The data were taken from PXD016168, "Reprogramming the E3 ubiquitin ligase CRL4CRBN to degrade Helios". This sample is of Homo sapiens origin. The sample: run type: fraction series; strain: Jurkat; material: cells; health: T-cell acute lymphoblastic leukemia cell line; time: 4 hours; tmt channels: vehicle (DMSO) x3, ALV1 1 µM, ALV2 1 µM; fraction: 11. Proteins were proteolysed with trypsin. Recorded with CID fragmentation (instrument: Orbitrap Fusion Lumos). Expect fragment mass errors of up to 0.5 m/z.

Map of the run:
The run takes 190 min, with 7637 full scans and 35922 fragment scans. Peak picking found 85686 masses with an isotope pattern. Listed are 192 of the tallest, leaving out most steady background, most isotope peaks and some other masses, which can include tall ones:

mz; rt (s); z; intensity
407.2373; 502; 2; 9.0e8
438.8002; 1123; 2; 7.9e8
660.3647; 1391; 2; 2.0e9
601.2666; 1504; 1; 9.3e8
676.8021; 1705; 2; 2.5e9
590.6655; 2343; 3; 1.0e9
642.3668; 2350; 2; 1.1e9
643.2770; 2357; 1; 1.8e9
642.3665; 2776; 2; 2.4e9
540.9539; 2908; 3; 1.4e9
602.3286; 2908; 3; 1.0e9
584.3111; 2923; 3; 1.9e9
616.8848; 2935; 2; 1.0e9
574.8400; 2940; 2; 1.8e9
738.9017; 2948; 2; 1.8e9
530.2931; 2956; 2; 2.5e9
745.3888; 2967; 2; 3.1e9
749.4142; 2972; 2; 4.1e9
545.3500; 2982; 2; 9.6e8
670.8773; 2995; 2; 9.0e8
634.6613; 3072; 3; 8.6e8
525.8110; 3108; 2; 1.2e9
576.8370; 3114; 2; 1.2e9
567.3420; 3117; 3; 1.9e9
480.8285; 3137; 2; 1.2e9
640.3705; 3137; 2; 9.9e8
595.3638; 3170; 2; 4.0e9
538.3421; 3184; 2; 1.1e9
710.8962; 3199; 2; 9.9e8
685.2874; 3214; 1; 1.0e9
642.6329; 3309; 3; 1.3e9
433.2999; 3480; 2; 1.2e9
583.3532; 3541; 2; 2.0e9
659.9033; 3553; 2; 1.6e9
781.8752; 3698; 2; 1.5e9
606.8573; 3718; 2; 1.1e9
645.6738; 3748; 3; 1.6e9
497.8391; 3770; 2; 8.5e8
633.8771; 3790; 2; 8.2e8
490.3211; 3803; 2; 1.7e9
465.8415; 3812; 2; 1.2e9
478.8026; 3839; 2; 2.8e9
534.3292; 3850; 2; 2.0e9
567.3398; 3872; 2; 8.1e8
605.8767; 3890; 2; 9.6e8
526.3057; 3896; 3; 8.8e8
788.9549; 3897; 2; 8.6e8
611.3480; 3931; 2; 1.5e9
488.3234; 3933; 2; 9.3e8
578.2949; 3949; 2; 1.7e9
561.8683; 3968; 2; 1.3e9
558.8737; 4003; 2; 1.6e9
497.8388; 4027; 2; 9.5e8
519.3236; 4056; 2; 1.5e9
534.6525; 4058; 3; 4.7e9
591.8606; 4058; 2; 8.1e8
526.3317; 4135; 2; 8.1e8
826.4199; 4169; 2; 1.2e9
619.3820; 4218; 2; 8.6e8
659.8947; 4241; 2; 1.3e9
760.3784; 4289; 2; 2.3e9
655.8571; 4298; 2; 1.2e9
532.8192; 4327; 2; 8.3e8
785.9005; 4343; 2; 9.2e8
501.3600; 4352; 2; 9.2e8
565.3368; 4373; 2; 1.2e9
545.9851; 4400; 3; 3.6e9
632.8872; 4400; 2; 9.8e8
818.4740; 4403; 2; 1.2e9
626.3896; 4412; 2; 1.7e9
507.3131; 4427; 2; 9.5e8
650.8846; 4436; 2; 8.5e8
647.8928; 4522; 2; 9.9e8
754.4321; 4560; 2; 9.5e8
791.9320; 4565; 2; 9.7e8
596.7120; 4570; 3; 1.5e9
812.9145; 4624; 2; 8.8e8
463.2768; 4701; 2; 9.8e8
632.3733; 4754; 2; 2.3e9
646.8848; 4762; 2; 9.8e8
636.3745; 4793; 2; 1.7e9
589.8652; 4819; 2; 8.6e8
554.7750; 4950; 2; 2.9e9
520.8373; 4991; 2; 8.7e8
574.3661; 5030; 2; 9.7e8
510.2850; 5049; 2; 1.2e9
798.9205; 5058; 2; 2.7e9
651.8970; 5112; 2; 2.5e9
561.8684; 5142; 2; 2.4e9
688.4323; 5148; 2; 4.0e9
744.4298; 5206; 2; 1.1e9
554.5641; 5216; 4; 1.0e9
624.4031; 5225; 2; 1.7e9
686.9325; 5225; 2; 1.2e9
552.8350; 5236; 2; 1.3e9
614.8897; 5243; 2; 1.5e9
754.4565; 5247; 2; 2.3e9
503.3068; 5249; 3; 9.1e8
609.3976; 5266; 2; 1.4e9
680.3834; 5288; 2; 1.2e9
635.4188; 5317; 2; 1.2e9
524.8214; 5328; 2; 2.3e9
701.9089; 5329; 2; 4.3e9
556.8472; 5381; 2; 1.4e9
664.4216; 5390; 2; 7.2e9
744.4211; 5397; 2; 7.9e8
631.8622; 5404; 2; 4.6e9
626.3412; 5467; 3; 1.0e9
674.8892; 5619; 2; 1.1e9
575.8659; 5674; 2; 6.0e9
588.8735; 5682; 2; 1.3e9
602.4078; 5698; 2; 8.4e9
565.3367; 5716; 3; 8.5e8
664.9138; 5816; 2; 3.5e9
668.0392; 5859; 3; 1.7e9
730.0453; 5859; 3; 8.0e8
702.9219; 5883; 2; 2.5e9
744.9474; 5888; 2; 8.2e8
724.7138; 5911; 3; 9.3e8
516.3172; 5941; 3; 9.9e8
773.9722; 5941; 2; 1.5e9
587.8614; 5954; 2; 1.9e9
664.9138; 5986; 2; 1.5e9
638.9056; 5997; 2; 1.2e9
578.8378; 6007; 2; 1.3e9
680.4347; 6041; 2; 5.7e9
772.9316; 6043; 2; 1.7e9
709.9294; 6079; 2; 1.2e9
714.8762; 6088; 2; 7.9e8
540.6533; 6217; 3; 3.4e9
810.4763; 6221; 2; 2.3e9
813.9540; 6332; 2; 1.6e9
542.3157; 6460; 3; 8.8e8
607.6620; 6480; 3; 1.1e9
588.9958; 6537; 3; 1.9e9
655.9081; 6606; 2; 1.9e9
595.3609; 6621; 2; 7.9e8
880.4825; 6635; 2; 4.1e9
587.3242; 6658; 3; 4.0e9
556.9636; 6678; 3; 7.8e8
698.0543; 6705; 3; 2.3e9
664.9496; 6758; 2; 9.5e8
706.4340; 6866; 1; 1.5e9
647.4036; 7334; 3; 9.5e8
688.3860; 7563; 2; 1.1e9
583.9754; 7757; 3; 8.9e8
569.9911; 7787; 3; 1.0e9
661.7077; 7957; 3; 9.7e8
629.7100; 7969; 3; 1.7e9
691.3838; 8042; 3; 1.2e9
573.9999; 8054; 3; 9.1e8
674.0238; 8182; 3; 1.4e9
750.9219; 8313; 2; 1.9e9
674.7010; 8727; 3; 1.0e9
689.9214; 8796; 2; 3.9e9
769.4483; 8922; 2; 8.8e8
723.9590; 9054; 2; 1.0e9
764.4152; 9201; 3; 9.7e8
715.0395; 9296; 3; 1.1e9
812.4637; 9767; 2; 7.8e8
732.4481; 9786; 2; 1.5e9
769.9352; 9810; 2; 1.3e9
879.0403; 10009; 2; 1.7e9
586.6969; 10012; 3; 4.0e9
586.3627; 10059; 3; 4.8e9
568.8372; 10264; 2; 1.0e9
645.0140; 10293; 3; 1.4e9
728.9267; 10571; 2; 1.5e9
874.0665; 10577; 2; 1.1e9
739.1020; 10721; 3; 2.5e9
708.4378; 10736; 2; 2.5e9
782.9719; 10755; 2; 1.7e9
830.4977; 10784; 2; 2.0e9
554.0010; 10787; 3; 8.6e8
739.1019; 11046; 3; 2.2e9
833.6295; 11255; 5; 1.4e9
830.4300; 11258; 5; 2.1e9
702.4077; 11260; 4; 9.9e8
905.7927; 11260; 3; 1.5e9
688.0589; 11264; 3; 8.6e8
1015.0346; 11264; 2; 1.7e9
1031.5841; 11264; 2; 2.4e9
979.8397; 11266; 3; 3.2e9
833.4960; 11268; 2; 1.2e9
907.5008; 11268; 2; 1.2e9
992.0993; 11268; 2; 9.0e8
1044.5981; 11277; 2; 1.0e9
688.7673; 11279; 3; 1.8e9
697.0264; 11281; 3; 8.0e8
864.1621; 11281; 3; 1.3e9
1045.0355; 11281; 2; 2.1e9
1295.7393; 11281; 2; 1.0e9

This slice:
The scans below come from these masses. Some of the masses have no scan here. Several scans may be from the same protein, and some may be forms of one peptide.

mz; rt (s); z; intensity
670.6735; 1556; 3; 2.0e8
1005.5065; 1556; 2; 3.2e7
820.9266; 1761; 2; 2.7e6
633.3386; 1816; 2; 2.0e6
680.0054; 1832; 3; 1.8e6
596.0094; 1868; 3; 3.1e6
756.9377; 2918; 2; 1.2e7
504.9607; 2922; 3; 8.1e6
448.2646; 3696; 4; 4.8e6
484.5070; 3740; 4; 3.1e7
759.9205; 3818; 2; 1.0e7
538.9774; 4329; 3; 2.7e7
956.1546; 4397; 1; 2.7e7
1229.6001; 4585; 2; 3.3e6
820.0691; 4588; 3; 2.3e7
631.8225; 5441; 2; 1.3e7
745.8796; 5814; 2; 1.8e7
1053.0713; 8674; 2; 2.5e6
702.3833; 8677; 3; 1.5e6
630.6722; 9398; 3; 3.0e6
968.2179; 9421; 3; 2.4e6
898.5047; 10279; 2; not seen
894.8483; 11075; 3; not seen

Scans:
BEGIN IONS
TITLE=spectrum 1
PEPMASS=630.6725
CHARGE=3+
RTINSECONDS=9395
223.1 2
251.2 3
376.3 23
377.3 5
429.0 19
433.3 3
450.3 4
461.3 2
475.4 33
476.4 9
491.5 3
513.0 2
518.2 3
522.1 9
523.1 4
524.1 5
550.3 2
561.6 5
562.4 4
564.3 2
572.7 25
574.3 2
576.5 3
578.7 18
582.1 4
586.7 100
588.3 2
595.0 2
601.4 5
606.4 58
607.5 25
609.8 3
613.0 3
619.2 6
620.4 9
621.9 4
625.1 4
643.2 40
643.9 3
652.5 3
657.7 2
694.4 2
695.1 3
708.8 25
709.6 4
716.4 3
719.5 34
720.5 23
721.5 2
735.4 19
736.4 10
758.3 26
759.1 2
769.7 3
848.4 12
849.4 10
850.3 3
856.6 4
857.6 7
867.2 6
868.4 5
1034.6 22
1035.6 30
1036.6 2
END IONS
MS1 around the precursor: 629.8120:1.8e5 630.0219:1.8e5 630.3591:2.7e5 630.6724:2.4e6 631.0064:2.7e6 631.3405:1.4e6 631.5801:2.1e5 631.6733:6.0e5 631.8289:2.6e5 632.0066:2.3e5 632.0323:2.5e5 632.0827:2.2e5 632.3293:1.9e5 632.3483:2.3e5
Proposed peptide: [+229.1629]-TEC[+57.0215]DLWHLMVK[+229.1629] [very high]
Source protein: DENN domain-containing protein 3 (DENND3, A2RUS2)
Identified fragments:
m/z 376.3: y1
m/z 377.3: y1 13C
m/z 429.0: y5^2+
m/z 475.4: y2
m/z 476.4: y2 13C
m/z 522.1: y6^2+
m/z 578.7: y7^2+
m/z 586.7: b7^2+
m/z 606.4: y3
m/z 607.5: y3 13C
m/z 620.4: b3
m/z 643.2: b8^2+
m/z 708.8: b9^2+
m/z 719.5: y4
m/z 735.4: b4
m/z 736.4: b4 13C
m/z 758.3: b10^2+
m/z 848.4: b5
m/z 856.6: y5
m/z 1034.6: b6

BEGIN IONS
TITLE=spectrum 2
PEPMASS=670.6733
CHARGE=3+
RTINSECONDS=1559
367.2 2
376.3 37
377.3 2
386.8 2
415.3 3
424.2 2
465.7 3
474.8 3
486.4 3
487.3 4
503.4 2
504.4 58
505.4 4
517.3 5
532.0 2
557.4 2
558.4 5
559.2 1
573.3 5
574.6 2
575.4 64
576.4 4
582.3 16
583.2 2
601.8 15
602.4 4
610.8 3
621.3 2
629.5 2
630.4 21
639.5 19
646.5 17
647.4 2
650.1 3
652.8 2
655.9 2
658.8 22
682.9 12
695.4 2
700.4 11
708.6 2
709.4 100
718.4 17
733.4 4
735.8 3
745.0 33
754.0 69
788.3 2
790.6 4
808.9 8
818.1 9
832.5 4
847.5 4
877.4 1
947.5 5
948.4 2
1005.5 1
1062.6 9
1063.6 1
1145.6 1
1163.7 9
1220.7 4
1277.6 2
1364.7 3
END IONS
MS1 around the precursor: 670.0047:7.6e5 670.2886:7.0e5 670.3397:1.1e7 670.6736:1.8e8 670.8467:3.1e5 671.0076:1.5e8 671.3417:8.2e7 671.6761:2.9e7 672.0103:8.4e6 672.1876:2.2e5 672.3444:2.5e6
Proposed peptide: [+229.1629]-SAEIDSDDTGGSAAQK[+229.1629] [very high]
Source protein: Kinesin-1 heavy chain (KIF5B, P33176)
Identified fragments:
m/z 376.3: y1
m/z 377.3: y1 13C
m/z 424.2: y7^2+
m/z 486.4: y2-H2O
m/z 487.3: y2-NH3
m/z 504.4: y2
m/z 505.4: y2 13C
m/z 517.3: b3
m/z 532.0: b8^2+
m/z 558.4: y3-NH3
m/z 559.2: y3-NH3 13C
m/z 573.3: b9-H2O^2+
m/z 575.4: y3
m/z 576.4: y3 13C
m/z 582.3: b9^2+
m/z 601.8: b10-H2O^2+
m/z 610.8: b10^2+
m/z 630.4: b4
m/z 639.5: b11^2+
m/z 646.5: y4
m/z 647.4: y4 13C
m/z 682.9: b12^2+
m/z 709.4: b13-H2O^2+
m/z 718.4: b13^2+
m/z 733.4: y5
m/z 745.0: b14-H2O^2+
m/z 754.0: b14^2+
m/z 790.6: y6
m/z 808.9: b15-H2O^2+
m/z 818.1: b15^2+
m/z 832.5: b6
m/z 947.5: b7
m/z 1062.6: b8
m/z 1063.6: y9
m/z 1163.7: b9
m/z 1220.7: b10
m/z 1277.6: b11
m/z 1364.7: b12

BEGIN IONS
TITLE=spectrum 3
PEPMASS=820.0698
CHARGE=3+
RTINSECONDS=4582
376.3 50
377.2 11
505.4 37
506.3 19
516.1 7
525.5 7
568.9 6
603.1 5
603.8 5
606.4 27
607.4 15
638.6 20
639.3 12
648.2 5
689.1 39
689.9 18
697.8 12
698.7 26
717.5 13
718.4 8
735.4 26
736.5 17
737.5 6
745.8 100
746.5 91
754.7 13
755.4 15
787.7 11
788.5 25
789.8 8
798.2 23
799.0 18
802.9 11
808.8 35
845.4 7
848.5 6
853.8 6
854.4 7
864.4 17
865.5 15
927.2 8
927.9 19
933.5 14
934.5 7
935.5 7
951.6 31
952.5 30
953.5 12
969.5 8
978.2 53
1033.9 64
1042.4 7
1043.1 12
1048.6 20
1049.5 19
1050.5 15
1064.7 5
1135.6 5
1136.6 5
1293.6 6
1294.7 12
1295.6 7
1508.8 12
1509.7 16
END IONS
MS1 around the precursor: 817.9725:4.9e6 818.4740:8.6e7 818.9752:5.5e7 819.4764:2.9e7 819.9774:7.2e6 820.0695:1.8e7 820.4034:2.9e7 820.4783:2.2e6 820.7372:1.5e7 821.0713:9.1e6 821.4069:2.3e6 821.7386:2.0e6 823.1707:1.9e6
Proposed peptide: [+229.1629]-C[+57.0215]DVDETVSSATLSEETEK[+229.1629] [very high]
Source protein: TATA-binding protein-associated factor 172 (BTAF1, O14981)
Identified fragments:
m/z 376.3: y1
m/z 377.2: y1 13C
m/z 505.4: y2
m/z 606.4: y3
m/z 638.6: b10-H2O^2+
m/z 689.1: b11-H2O^2+
m/z 697.8: b11^2+
m/z 717.5: y4-H2O
m/z 735.4: y4
m/z 746.5: y12-H2O^2+
m/z 754.7: b12^2+
m/z 755.4: y12^2+
m/z 798.2: b13^2+
m/z 848.5: b5
m/z 864.4: y5
m/z 927.2: b15^2+
m/z 927.9: y15^2+
m/z 933.5: y6-H2O
m/z 951.6: y6
m/z 1048.6: b7
m/z 1064.7: y7
m/z 1135.6: b8
m/z 1293.6: b10
m/z 1509.7: y12

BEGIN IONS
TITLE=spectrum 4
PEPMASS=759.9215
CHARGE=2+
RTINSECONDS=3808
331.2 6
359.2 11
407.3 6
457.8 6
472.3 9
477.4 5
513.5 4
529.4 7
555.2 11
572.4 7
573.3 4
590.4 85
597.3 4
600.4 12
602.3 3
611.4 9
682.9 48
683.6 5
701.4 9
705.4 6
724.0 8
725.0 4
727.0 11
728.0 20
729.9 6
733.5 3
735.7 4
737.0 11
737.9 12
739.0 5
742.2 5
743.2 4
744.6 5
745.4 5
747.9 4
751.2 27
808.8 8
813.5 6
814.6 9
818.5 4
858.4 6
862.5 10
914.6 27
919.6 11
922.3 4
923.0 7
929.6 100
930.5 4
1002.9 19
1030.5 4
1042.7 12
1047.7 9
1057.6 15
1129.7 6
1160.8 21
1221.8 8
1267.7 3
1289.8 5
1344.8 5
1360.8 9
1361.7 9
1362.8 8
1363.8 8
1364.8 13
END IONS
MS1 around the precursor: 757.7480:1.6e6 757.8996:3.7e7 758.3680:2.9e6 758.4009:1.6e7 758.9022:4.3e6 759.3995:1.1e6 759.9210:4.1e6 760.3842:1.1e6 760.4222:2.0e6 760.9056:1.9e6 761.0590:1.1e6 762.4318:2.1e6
Proposed peptide: [+229.1629]-ELQTLDISTNR [very high]
Source protein: Leucine-rich repeat-containing protein 28 (LRRC28, Q86X40)
Identified fragments:
m/z 331.2: a1
m/z 359.2: b1
m/z 472.3: b2
m/z 477.4: y4
m/z 590.4: y5
m/z 600.4: b3
m/z 701.4: b4
m/z 705.4: y6
m/z 751.2: p-H2O^2+
m/z 814.6: b5
m/z 818.5: y7
m/z 919.6: y8
m/z 929.6: b6
m/z 930.5: b6 13C
m/z 1030.5: y9-NH3
m/z 1042.7: b7
m/z 1047.7: y9
m/z 1129.7: b8
m/z 1160.8: y10
m/z 1344.8: b10

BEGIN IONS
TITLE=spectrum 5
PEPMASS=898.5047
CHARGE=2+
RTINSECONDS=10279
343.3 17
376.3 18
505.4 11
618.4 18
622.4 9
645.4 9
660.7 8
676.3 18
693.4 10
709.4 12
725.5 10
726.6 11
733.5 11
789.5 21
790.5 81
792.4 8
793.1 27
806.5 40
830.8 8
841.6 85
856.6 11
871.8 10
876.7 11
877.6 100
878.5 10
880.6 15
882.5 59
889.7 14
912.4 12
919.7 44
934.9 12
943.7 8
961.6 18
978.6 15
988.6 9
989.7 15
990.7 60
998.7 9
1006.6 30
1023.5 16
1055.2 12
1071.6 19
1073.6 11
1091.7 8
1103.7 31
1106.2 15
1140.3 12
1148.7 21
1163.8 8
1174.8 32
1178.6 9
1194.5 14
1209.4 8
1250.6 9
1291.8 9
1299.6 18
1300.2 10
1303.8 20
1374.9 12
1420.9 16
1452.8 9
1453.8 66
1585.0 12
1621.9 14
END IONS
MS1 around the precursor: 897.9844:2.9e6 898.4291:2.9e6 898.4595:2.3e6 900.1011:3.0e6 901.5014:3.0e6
Proposed peptide: NPPLAEALLSGDLEK[+229.1629] [very high]
Source protein: Protein DDI1 homolog 2 (DDI2, Q5TDH0)
Identified fragments:
m/z 376.3: y1
m/z 505.4: y2
m/z 618.4: y3
m/z 622.4: b6
m/z 676.3: b7-NH3
m/z 693.4: b7
m/z 733.5: y4
m/z 789.5: b8-NH3
m/z 790.5: y5
m/z 793.1: y13^2+
m/z 806.5: b8
m/z 841.6: y14^2+
m/z 877.6: y6
m/z 878.5: y6 13C
m/z 889.7: p-H2O^2+
m/z 919.7: b9
m/z 988.6: b10-H2O
m/z 990.7: y7
m/z 1006.6: b10
m/z 1103.7: y8
m/z 1174.8: y9
m/z 1178.6: b12
m/z 1291.8: b13
m/z 1303.8: y10
m/z 1374.9: y11
m/z 1420.9: b14
m/z 1585.0: y13

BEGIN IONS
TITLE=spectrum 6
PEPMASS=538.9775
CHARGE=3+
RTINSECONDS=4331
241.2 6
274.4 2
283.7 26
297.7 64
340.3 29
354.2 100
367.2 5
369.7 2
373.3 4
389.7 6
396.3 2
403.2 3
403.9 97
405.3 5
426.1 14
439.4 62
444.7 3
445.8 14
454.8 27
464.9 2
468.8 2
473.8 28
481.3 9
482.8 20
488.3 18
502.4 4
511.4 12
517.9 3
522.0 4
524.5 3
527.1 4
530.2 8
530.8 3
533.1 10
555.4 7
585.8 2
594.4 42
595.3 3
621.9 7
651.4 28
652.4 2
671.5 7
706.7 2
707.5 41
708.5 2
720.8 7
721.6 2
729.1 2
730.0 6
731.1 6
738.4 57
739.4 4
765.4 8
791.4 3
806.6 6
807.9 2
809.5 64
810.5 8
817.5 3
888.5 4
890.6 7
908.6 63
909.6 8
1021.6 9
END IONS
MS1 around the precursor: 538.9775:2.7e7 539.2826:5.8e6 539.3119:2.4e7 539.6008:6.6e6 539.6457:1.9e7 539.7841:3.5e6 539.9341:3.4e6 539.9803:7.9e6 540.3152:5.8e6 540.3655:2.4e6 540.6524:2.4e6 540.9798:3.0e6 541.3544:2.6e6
Proposed peptide: [+229.1629]-HNLIVASYDVVR [very high]
Source protein: TATA-binding protein-associated factor 172 (BTAF1, O14981)
Identified fragments:
m/z 241.2: b2^2+
m/z 297.7: b3^2+
m/z 354.2: b4^2+
m/z 367.2: b1
m/z 373.3: y3
m/z 403.9: b5^2+
m/z 405.3: y7^2+
m/z 439.4: b6^2+
m/z 445.8: y8-H2O^2+
m/z 454.8: y8^2+
m/z 473.8: b7-H2O^2+
m/z 481.3: b2
m/z 482.8: b7^2+
m/z 488.3: y4
m/z 511.4: y9^2+
m/z 533.1: p-H2O^3+
m/z 594.4: b3
m/z 595.3: b3 13C
m/z 621.9: b9^2+
m/z 651.4: y5
m/z 652.4: y5 13C
m/z 671.5: b10^2+
m/z 707.5: b4
m/z 708.5: b4 13C
m/z 738.4: y6
m/z 739.4: y6 13C
m/z 791.4: y7-H2O
m/z 806.6: b5
m/z 809.5: y7
m/z 810.5: y7 13C
m/z 908.6: y8
m/z 909.6: y8 13C
m/z 1021.6: y9

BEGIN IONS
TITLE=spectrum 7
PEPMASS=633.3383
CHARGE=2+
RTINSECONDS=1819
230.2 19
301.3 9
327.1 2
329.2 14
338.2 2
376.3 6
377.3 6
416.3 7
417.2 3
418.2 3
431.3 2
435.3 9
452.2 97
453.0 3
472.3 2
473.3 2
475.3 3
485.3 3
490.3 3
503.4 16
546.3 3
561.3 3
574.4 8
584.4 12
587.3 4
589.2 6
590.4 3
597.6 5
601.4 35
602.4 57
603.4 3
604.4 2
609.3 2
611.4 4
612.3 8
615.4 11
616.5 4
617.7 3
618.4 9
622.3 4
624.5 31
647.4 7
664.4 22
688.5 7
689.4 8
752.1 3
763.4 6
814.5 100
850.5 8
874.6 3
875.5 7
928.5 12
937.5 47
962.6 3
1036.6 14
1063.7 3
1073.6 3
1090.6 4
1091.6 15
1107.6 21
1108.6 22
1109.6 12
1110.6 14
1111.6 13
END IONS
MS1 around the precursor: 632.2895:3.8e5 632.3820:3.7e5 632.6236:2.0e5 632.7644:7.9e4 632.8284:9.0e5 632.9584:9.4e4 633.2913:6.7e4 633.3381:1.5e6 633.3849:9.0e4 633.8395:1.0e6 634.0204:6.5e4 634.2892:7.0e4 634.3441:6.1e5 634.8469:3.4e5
Proposed peptide: [+229.1629]-VSSVPDNYR [very high]
Source protein: Diphthine--ammonia ligase (DPH6, Q7L8W6)
Identified fragments:
m/z 301.3: a1
m/z 329.2: b1
m/z 338.2: y2
m/z 416.3: b2
m/z 435.3: y3-NH3
m/z 452.2: y3
m/z 453.0: y3 13C
m/z 475.3: a3
m/z 485.3: b3-H2O
m/z 503.4: b3
m/z 574.4: a4
m/z 584.4: b4-H2O
m/z 602.4: b4
m/z 603.4: b4 13C
m/z 624.5: p-H2O^2+
m/z 647.4: y5-NH3
m/z 664.4: y5
m/z 763.4: y6
m/z 814.5: b6
m/z 850.5: y7
m/z 928.5: b7
m/z 937.5: y8
m/z 1073.6: b8-H2O
m/z 1091.6: b8

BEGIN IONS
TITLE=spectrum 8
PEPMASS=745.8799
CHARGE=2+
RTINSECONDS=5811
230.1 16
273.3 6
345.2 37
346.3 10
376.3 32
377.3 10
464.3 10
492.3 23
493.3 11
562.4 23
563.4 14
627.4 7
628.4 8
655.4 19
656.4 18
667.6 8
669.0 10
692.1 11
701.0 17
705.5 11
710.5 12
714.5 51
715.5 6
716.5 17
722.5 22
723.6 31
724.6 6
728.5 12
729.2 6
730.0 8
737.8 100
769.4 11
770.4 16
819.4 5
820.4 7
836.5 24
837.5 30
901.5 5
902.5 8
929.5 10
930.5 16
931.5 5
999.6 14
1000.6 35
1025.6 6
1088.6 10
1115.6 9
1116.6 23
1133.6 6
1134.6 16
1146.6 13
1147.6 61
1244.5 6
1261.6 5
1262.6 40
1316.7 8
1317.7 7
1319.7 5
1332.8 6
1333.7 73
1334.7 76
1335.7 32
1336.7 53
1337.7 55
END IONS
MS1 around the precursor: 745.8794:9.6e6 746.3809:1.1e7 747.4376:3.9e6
Proposed peptide: [+229.1629]-DFYNC[+57.0215]WK[+229.1629] [very high]
Source protein: DENN domain-containing protein 3 (DENND3, A2RUS2)
Identified fragments:
m/z 345.2: b1
m/z 376.3: y1
m/z 377.3: y1 13C
m/z 464.3: a2
m/z 492.3: b2
m/z 562.4: y2
m/z 627.4: a3
m/z 655.4: b3
m/z 705.5: y3-NH3
m/z 722.5: y3
m/z 737.8: p-NH3^2+
m/z 769.4: b4
m/z 819.4: y4-NH3
m/z 836.5: y4
m/z 901.5: a5
m/z 929.5: b5
m/z 999.6: y5
m/z 1115.6: b6
m/z 1146.6: y6

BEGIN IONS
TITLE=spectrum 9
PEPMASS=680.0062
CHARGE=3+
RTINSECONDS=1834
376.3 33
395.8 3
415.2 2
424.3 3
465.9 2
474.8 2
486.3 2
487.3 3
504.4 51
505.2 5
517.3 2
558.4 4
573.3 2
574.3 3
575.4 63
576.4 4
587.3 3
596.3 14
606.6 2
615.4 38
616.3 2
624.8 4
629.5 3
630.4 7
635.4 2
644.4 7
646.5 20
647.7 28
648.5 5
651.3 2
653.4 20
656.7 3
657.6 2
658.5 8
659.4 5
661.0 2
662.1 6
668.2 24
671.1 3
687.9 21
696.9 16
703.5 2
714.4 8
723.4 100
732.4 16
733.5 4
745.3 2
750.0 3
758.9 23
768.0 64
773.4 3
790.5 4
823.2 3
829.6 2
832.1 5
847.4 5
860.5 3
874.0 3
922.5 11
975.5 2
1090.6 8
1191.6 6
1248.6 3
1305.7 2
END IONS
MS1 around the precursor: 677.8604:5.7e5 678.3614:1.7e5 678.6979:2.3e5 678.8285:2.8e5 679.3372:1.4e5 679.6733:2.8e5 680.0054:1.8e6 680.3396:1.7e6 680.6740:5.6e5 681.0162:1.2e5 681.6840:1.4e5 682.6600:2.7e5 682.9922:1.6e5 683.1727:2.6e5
Proposed peptide: unassigned

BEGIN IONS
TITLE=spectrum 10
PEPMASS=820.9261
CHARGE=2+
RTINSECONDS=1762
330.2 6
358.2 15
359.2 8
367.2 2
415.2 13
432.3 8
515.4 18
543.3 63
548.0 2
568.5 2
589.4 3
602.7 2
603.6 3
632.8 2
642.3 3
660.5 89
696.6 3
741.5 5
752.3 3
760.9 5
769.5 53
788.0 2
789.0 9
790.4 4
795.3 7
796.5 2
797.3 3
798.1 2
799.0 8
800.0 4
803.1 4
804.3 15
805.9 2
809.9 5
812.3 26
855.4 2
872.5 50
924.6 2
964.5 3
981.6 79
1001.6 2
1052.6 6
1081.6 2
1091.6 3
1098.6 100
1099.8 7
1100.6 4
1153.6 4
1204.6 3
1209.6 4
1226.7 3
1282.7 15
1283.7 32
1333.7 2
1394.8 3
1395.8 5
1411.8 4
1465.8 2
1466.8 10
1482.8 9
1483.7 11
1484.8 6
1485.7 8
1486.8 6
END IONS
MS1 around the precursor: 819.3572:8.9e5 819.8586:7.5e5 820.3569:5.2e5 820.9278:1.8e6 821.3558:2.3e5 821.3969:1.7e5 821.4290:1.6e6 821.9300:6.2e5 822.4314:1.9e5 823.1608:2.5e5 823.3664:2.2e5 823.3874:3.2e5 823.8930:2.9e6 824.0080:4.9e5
Proposed peptide: [+229.1629]-QGQPEPDATELAR [very high]
Source protein: snRNA-activating protein complex subunit 2 (SNAPC2, Q13487)
Identified fragments:
m/z 330.2: a1
m/z 358.2: b1
m/z 415.2: b2
m/z 515.4: a3
m/z 543.3: b3
m/z 589.4: y5
m/z 660.5: y6
m/z 741.5: a5
m/z 752.3: b5-NH3
m/z 769.5: b5
m/z 812.3: p-H2O^2+
m/z 855.4: y8-NH3
m/z 872.5: y8
m/z 964.5: b7-NH3
m/z 981.6: b7
m/z 1001.6: y9
m/z 1052.6: b8
m/z 1081.6: y10-NH3
m/z 1098.6: y10
m/z 1099.8: y10 13C
m/z 1153.6: b9
m/z 1209.6: y11-NH3
m/z 1226.7: y11
m/z 1282.7: b10
m/z 1283.7: y12
m/z 1395.8: b11
m/z 1466.8: b12

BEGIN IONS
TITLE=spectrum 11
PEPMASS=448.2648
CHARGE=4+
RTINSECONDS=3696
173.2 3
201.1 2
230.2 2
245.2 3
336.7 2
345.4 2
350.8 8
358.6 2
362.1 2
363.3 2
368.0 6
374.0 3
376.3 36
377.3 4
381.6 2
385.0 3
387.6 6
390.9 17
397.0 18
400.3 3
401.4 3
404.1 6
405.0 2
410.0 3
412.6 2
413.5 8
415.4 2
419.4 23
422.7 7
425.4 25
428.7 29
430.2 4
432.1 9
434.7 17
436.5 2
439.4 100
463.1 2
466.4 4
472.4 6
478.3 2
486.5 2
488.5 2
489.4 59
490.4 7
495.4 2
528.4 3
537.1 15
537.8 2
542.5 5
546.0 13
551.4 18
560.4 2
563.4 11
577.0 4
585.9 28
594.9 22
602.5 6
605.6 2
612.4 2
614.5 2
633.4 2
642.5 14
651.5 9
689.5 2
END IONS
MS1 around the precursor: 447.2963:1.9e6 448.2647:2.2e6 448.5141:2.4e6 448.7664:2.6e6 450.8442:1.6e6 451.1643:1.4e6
Proposed peptide: [+229.1629]-GLYHTYHSLLK[+229.1629] [very high]
Source protein: Leucine-rich repeat-containing protein 28 (LRRC28, Q86X40)
Identified fragments:
m/z 376.3: y1
m/z 377.3: y1 13C
m/z 397.0: b8^3+
m/z 400.3: b2
m/z 401.4: b5^2+
m/z 434.7: b9^3+
m/z 489.4: y2
m/z 490.4: y2 13C
m/z 537.1: y7-H2O^2+
m/z 546.0: y7^2+
m/z 551.4: b7^2+
m/z 563.4: b3
m/z 585.9: b8-H2O^2+
m/z 594.9: b8^2+
m/z 602.5: y3
m/z 614.5: y8^2+
m/z 642.5: b9-H2O^2+
m/z 651.5: b9^2+

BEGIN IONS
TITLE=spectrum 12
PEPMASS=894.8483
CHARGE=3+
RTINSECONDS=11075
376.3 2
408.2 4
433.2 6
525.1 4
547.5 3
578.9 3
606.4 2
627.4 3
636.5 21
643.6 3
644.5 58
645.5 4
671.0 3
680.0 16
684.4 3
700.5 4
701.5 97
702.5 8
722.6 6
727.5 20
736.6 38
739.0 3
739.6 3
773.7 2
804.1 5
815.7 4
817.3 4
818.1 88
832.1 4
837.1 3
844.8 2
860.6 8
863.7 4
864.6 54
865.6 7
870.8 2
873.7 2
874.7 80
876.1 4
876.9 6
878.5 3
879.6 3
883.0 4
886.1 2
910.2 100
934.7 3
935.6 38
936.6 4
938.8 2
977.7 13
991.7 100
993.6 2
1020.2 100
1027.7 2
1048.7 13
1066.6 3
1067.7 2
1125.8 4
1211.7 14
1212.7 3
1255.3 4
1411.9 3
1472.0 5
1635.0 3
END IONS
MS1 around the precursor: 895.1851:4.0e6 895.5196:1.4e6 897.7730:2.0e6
Proposed peptide: [+229.1629]-K[+229.1629]LDIVEDSIYIAYGPNGK[+229.1629] [very high]
Source protein: RNA-binding protein 12 (RBM12, Q9NTZ6)
Identified fragments:
m/z 376.3: y1
m/z 525.1: y8^2+
m/z 547.5: y3
m/z 578.9: b6^2+
m/z 606.4: y9^2+
m/z 636.5: b7^2+
m/z 644.5: y4
m/z 645.5: y4 13C
m/z 680.0: b8^2+
m/z 684.4: y5-NH3
m/z 700.5: b2
m/z 701.5: y5
m/z 702.5: y5 13C
m/z 727.5: b9-H2O^2+
m/z 736.6: b9^2+
m/z 815.7: b3
m/z 818.1: b10^2+
m/z 864.6: y6
m/z 874.7: b11^2+
m/z 910.2: b12^2+
m/z 934.7: y15^2+
m/z 935.6: y7
m/z 936.6: y7 13C
m/z 991.7: b13^2+
m/z 1020.2: b14^2+
m/z 1027.7: b5
m/z 1048.7: y8
m/z 1125.8: b16^2+
m/z 1211.7: y9
m/z 1212.7: y9 13C
m/z 1411.9: y11
m/z 1472.0: b9
m/z 1635.0: b10

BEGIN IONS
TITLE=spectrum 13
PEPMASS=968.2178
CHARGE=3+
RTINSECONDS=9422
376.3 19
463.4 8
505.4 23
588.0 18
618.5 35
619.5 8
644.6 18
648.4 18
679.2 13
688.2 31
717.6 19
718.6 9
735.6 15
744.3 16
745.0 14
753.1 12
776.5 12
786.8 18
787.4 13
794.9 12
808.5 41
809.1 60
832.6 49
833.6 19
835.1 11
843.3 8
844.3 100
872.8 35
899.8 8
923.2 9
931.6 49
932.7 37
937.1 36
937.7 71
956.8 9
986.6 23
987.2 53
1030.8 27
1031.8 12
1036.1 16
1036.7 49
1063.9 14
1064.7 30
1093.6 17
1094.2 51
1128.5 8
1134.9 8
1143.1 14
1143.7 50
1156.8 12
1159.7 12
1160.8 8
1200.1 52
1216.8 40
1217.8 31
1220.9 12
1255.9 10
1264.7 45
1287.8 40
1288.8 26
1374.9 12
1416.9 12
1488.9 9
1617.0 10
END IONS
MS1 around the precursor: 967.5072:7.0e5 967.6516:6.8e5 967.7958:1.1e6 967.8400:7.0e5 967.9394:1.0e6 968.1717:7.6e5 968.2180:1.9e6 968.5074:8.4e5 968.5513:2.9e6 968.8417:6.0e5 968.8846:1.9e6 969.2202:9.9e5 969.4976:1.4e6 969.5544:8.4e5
Proposed peptide: [+229.1629]-K[+229.1629]QENSELSLQAGEVVDVIEK[+229.1629] [very high]
Source protein: SH3 and PX domain-containing protein 2A (SH3PXD2A, Q5TCZ1)
Identified fragments:
m/z 376.3: y1
m/z 505.4: y2
m/z 588.0: b6^2+
m/z 618.5: y3
m/z 619.5: y3 13C
m/z 644.6: y10^2+ or b7^2+
m/z 688.2: b8^2+
m/z 717.6: y4
m/z 718.6: y4 13C
m/z 808.5: y13^2+ or b10^2+
m/z 832.6: y5
m/z 833.6: y5 13C
m/z 835.1: b11-H2O^2+
m/z 844.3: b11^2+
m/z 872.8: b12^2+
m/z 931.6: y6
m/z 932.7: y6 13C
m/z 937.1: b13^2+
m/z 986.6: b14^2+
m/z 1030.8: y7
m/z 1031.8: y7 13C
m/z 1036.1: b15^2+
m/z 1093.6: b16^2+
m/z 1143.1: b17^2+
m/z 1156.8: b6-H2O
m/z 1159.7: y8
m/z 1160.8: y8 13C
m/z 1200.1: b18^2+
m/z 1216.8: y9
m/z 1217.8: y9 13C
m/z 1264.7: b19^2+
m/z 1287.8: y10 or b7
m/z 1374.9: b8

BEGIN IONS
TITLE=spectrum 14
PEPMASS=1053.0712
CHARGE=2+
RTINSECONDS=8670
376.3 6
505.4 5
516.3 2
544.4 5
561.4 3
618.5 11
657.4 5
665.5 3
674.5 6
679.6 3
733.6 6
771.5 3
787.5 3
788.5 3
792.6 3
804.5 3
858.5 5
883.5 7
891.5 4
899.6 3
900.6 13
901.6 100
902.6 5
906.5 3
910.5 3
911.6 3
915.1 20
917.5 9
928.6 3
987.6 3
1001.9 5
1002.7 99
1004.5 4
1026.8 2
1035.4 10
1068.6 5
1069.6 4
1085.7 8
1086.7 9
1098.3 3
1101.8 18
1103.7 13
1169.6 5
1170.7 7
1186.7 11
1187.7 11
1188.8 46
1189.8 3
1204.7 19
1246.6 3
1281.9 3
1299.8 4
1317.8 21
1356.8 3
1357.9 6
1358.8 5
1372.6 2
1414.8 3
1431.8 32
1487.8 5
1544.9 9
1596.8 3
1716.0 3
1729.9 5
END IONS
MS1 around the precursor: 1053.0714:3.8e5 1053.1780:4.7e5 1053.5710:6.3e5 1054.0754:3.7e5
Proposed peptide: LYIGNLNESVTPADLEK[+229.1629] [very high]
Source protein: Insulin-like growth factor 2 mRNA-binding protein 1 (IGF2BP1, Q9NZI8)
Identified fragments:
m/z 376.3: y1
m/z 505.4: y2
m/z 544.4: b5-NH3
m/z 561.4: b5
m/z 618.5: y3
m/z 657.4: b6-NH3
m/z 674.5: b6
m/z 733.6: y4
m/z 771.5: b7-NH3
m/z 787.5: y5-NH3
m/z 788.5: b7
m/z 804.5: y5
m/z 858.5: y14^2+
m/z 883.5: y6-H2O
m/z 899.6: b8-H2O
m/z 900.6: b8-NH3
m/z 901.6: y6
m/z 902.6: y6 13C
m/z 915.1: y15^2+
m/z 917.5: b8
m/z 987.6: b9-NH3
m/z 1002.7: y7
m/z 1004.5: b9
m/z 1085.7: b10-H2O
m/z 1086.7: b10-NH3
m/z 1101.8: y8
m/z 1103.7: b10
m/z 1170.7: y9-H2O
m/z 1186.7: b11-H2O
m/z 1188.8: y9
m/z 1189.8: y9 13C
m/z 1204.7: b11
m/z 1299.8: y10-H2O
m/z 1317.8: y10
m/z 1414.8: y11-NH3
m/z 1431.8: y11
m/z 1487.8: b14
m/z 1544.9: y12
m/z 1716.0: y14
m/z 1729.9: b16

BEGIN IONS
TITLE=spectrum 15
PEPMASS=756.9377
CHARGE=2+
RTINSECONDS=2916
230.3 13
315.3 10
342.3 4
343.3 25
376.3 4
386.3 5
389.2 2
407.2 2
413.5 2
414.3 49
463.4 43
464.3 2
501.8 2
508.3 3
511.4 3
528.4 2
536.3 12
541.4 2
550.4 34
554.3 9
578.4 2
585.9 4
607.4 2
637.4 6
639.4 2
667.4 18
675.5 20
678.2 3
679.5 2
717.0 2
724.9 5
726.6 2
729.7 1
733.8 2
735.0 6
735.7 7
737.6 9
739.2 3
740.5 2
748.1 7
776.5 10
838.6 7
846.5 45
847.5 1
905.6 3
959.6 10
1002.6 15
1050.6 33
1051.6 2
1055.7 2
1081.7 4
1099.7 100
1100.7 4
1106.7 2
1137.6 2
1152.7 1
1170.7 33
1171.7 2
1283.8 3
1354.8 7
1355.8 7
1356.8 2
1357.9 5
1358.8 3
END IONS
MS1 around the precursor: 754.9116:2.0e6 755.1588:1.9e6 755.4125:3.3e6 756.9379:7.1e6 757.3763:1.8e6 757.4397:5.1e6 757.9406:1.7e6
Proposed peptide: [+229.1629]-IAPPETPDSK[+229.1629] [very high]
Source protein: Insulin-like growth factor 2 mRNA-binding protein 1 (IGF2BP1, Q9NZI8)
Identified fragments:
m/z 315.3: a1
m/z 343.3: b1
m/z 376.3: y1
m/z 386.3: a2
m/z 414.3: b2
m/z 463.4: y2
m/z 464.3: y2 13C
m/z 501.8: y7^2+
m/z 511.4: b3
m/z 541.4: y8-H2O^2+
m/z 550.4: y8^2+
m/z 578.4: y3
m/z 585.9: y9^2+
m/z 675.5: y4
m/z 737.6: b5
m/z 748.1: p-H2O^2+
m/z 776.5: y5
m/z 838.6: b6
m/z 905.6: y6
m/z 1002.6: y7
m/z 1050.6: b8
m/z 1051.6: b8 13C
m/z 1081.7: y8-H2O
m/z 1099.7: y8
m/z 1100.7: y8 13C
m/z 1137.6: b9
m/z 1152.7: y9-H2O
m/z 1170.7: y9
m/z 1171.7: y9 13C

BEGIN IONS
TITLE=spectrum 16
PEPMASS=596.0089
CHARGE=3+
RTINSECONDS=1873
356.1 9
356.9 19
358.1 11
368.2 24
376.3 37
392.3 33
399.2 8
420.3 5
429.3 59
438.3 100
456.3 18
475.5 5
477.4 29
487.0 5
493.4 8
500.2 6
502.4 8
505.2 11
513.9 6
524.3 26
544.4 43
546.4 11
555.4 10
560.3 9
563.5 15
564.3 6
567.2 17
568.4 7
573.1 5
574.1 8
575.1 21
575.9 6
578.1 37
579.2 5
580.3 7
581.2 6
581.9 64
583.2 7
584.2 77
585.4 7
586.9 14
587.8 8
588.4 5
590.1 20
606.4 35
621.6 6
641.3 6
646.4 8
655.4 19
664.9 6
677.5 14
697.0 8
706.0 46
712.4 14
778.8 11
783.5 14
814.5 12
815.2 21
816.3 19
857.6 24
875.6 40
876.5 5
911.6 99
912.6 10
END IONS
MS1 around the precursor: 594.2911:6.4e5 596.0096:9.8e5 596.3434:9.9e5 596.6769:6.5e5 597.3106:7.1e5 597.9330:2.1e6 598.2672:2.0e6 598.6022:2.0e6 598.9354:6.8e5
Proposed peptide: [+229.1629]-SQVPAAQPTAETK[+229.1629] [very high]
Source protein: Zinc fingers and homeoboxes protein 1 (ZHX1, Q9UKY1)
Identified fragments:
m/z 376.3: y1
m/z 392.3: b6^2+
m/z 438.3: y6^2+
m/z 456.3: b7^2+
m/z 477.4: y2
m/z 502.4: y7^2+
m/z 544.4: b3
m/z 546.4: b9-H2O^2+
m/z 555.4: b9^2+
m/z 581.9: b10-H2O^2+
m/z 588.4: y3-H2O
m/z 590.1: p-H2O^3+
m/z 606.4: y3
m/z 641.3: b4
m/z 646.4: b11-H2O^2+
m/z 655.4: b11^2+
m/z 677.5: y4
m/z 697.0: b12-H2O^2+
m/z 706.0: b12^2+
m/z 712.4: b5
m/z 783.5: b6
m/z 857.6: y6-H2O
m/z 875.6: y6
m/z 876.5: y6 13C
m/z 911.6: b7
m/z 912.6: b7 13C

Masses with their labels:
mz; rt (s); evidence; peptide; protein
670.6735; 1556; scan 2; [+229.1629]-SAEIDSDDTGGSAAQK[+229.1629]; KIF5B
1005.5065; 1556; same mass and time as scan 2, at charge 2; [+229.1629]-SAEIDSDDTGGSAAQK[+229.1629]; KIF5B
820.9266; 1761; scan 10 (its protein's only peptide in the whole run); [+229.1629]-QGQPEPDATELAR; SNAPC2 (rests on one peptide)
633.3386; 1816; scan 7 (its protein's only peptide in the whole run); [+229.1629]-VSSVPDNYR; DPH6 (rests on one peptide)
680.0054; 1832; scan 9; not assigned; -
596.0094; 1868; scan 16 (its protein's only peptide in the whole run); [+229.1629]-SQVPAAQPTAETK[+229.1629]; ZHX1 (rests on one peptide)
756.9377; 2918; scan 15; [+229.1629]-IAPPETPDSK[+229.1629]; IGF2BP1
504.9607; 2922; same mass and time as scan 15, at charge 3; [+229.1629]-IAPPETPDSK[+229.1629]; IGF2BP1
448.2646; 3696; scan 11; [+229.1629]-GLYHTYHSLLK[+229.1629]; LRRC28
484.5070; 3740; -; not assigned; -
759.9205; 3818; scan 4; [+229.1629]-ELQTLDISTNR; LRRC28
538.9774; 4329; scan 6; [+229.1629]-HNLIVASYDVVR; BTAF1
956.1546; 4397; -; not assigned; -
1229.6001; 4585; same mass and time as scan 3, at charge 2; [+229.1629]-C[+57.0215]DVDETVSSATLSEETEK[+229.1629]; BTAF1
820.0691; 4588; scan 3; [+229.1629]-C[+57.0215]DVDETVSSATLSEETEK[+229.1629]; BTAF1
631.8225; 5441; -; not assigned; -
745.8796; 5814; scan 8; [+229.1629]-DFYNC[+57.0215]WK[+229.1629]; DENND3
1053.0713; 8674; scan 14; LYIGNLNESVTPADLEK[+229.1629]; IGF2BP1
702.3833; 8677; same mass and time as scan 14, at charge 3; LYIGNLNESVTPADLEK[+229.1629]; IGF2BP1
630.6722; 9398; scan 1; [+229.1629]-TEC[+57.0215]DLWHLMVK[+229.1629]; DENND3
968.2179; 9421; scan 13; [+229.1629]-K[+229.1629]QENSELSLQAGEVVDVIEK[+229.1629]; SH3PXD2A
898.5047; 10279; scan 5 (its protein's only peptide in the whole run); NPPLAEALLSGDLEK[+229.1629]; DDI2 (rests on one peptide)
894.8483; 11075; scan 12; [+229.1629]-K[+229.1629]LDIVEDSIYIAYGPNGK[+229.1629]; RBM12

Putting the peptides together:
- Scans 1 and 8: 2 peptides of DENN domain-containing protein 3 (DENND3, A2RUS2). These scans cover residues 691-697 and 799-809 of its 1198 residues.
- Scans 3 and 6: 2 peptides of TATA-binding protein-associated factor 172 (BTAF1, O14981). These scans cover residues 1376-1387 and 1542-1559 of its 1849 residues.
- Scans 4 and 11: 2 peptides of Leucine-rich repeat-containing protein 28 (LRRC28, Q86X40). These scans cover residues 135-145 and 280-290 of its 367 residues.
- Scans 14 and 15: 2 peptides of Insulin-like growth factor 2 mRNA-binding protein 1 (IGF2BP1, Q9NZI8). These scans cover residues 4-20 and 441-450 of its 577 residues.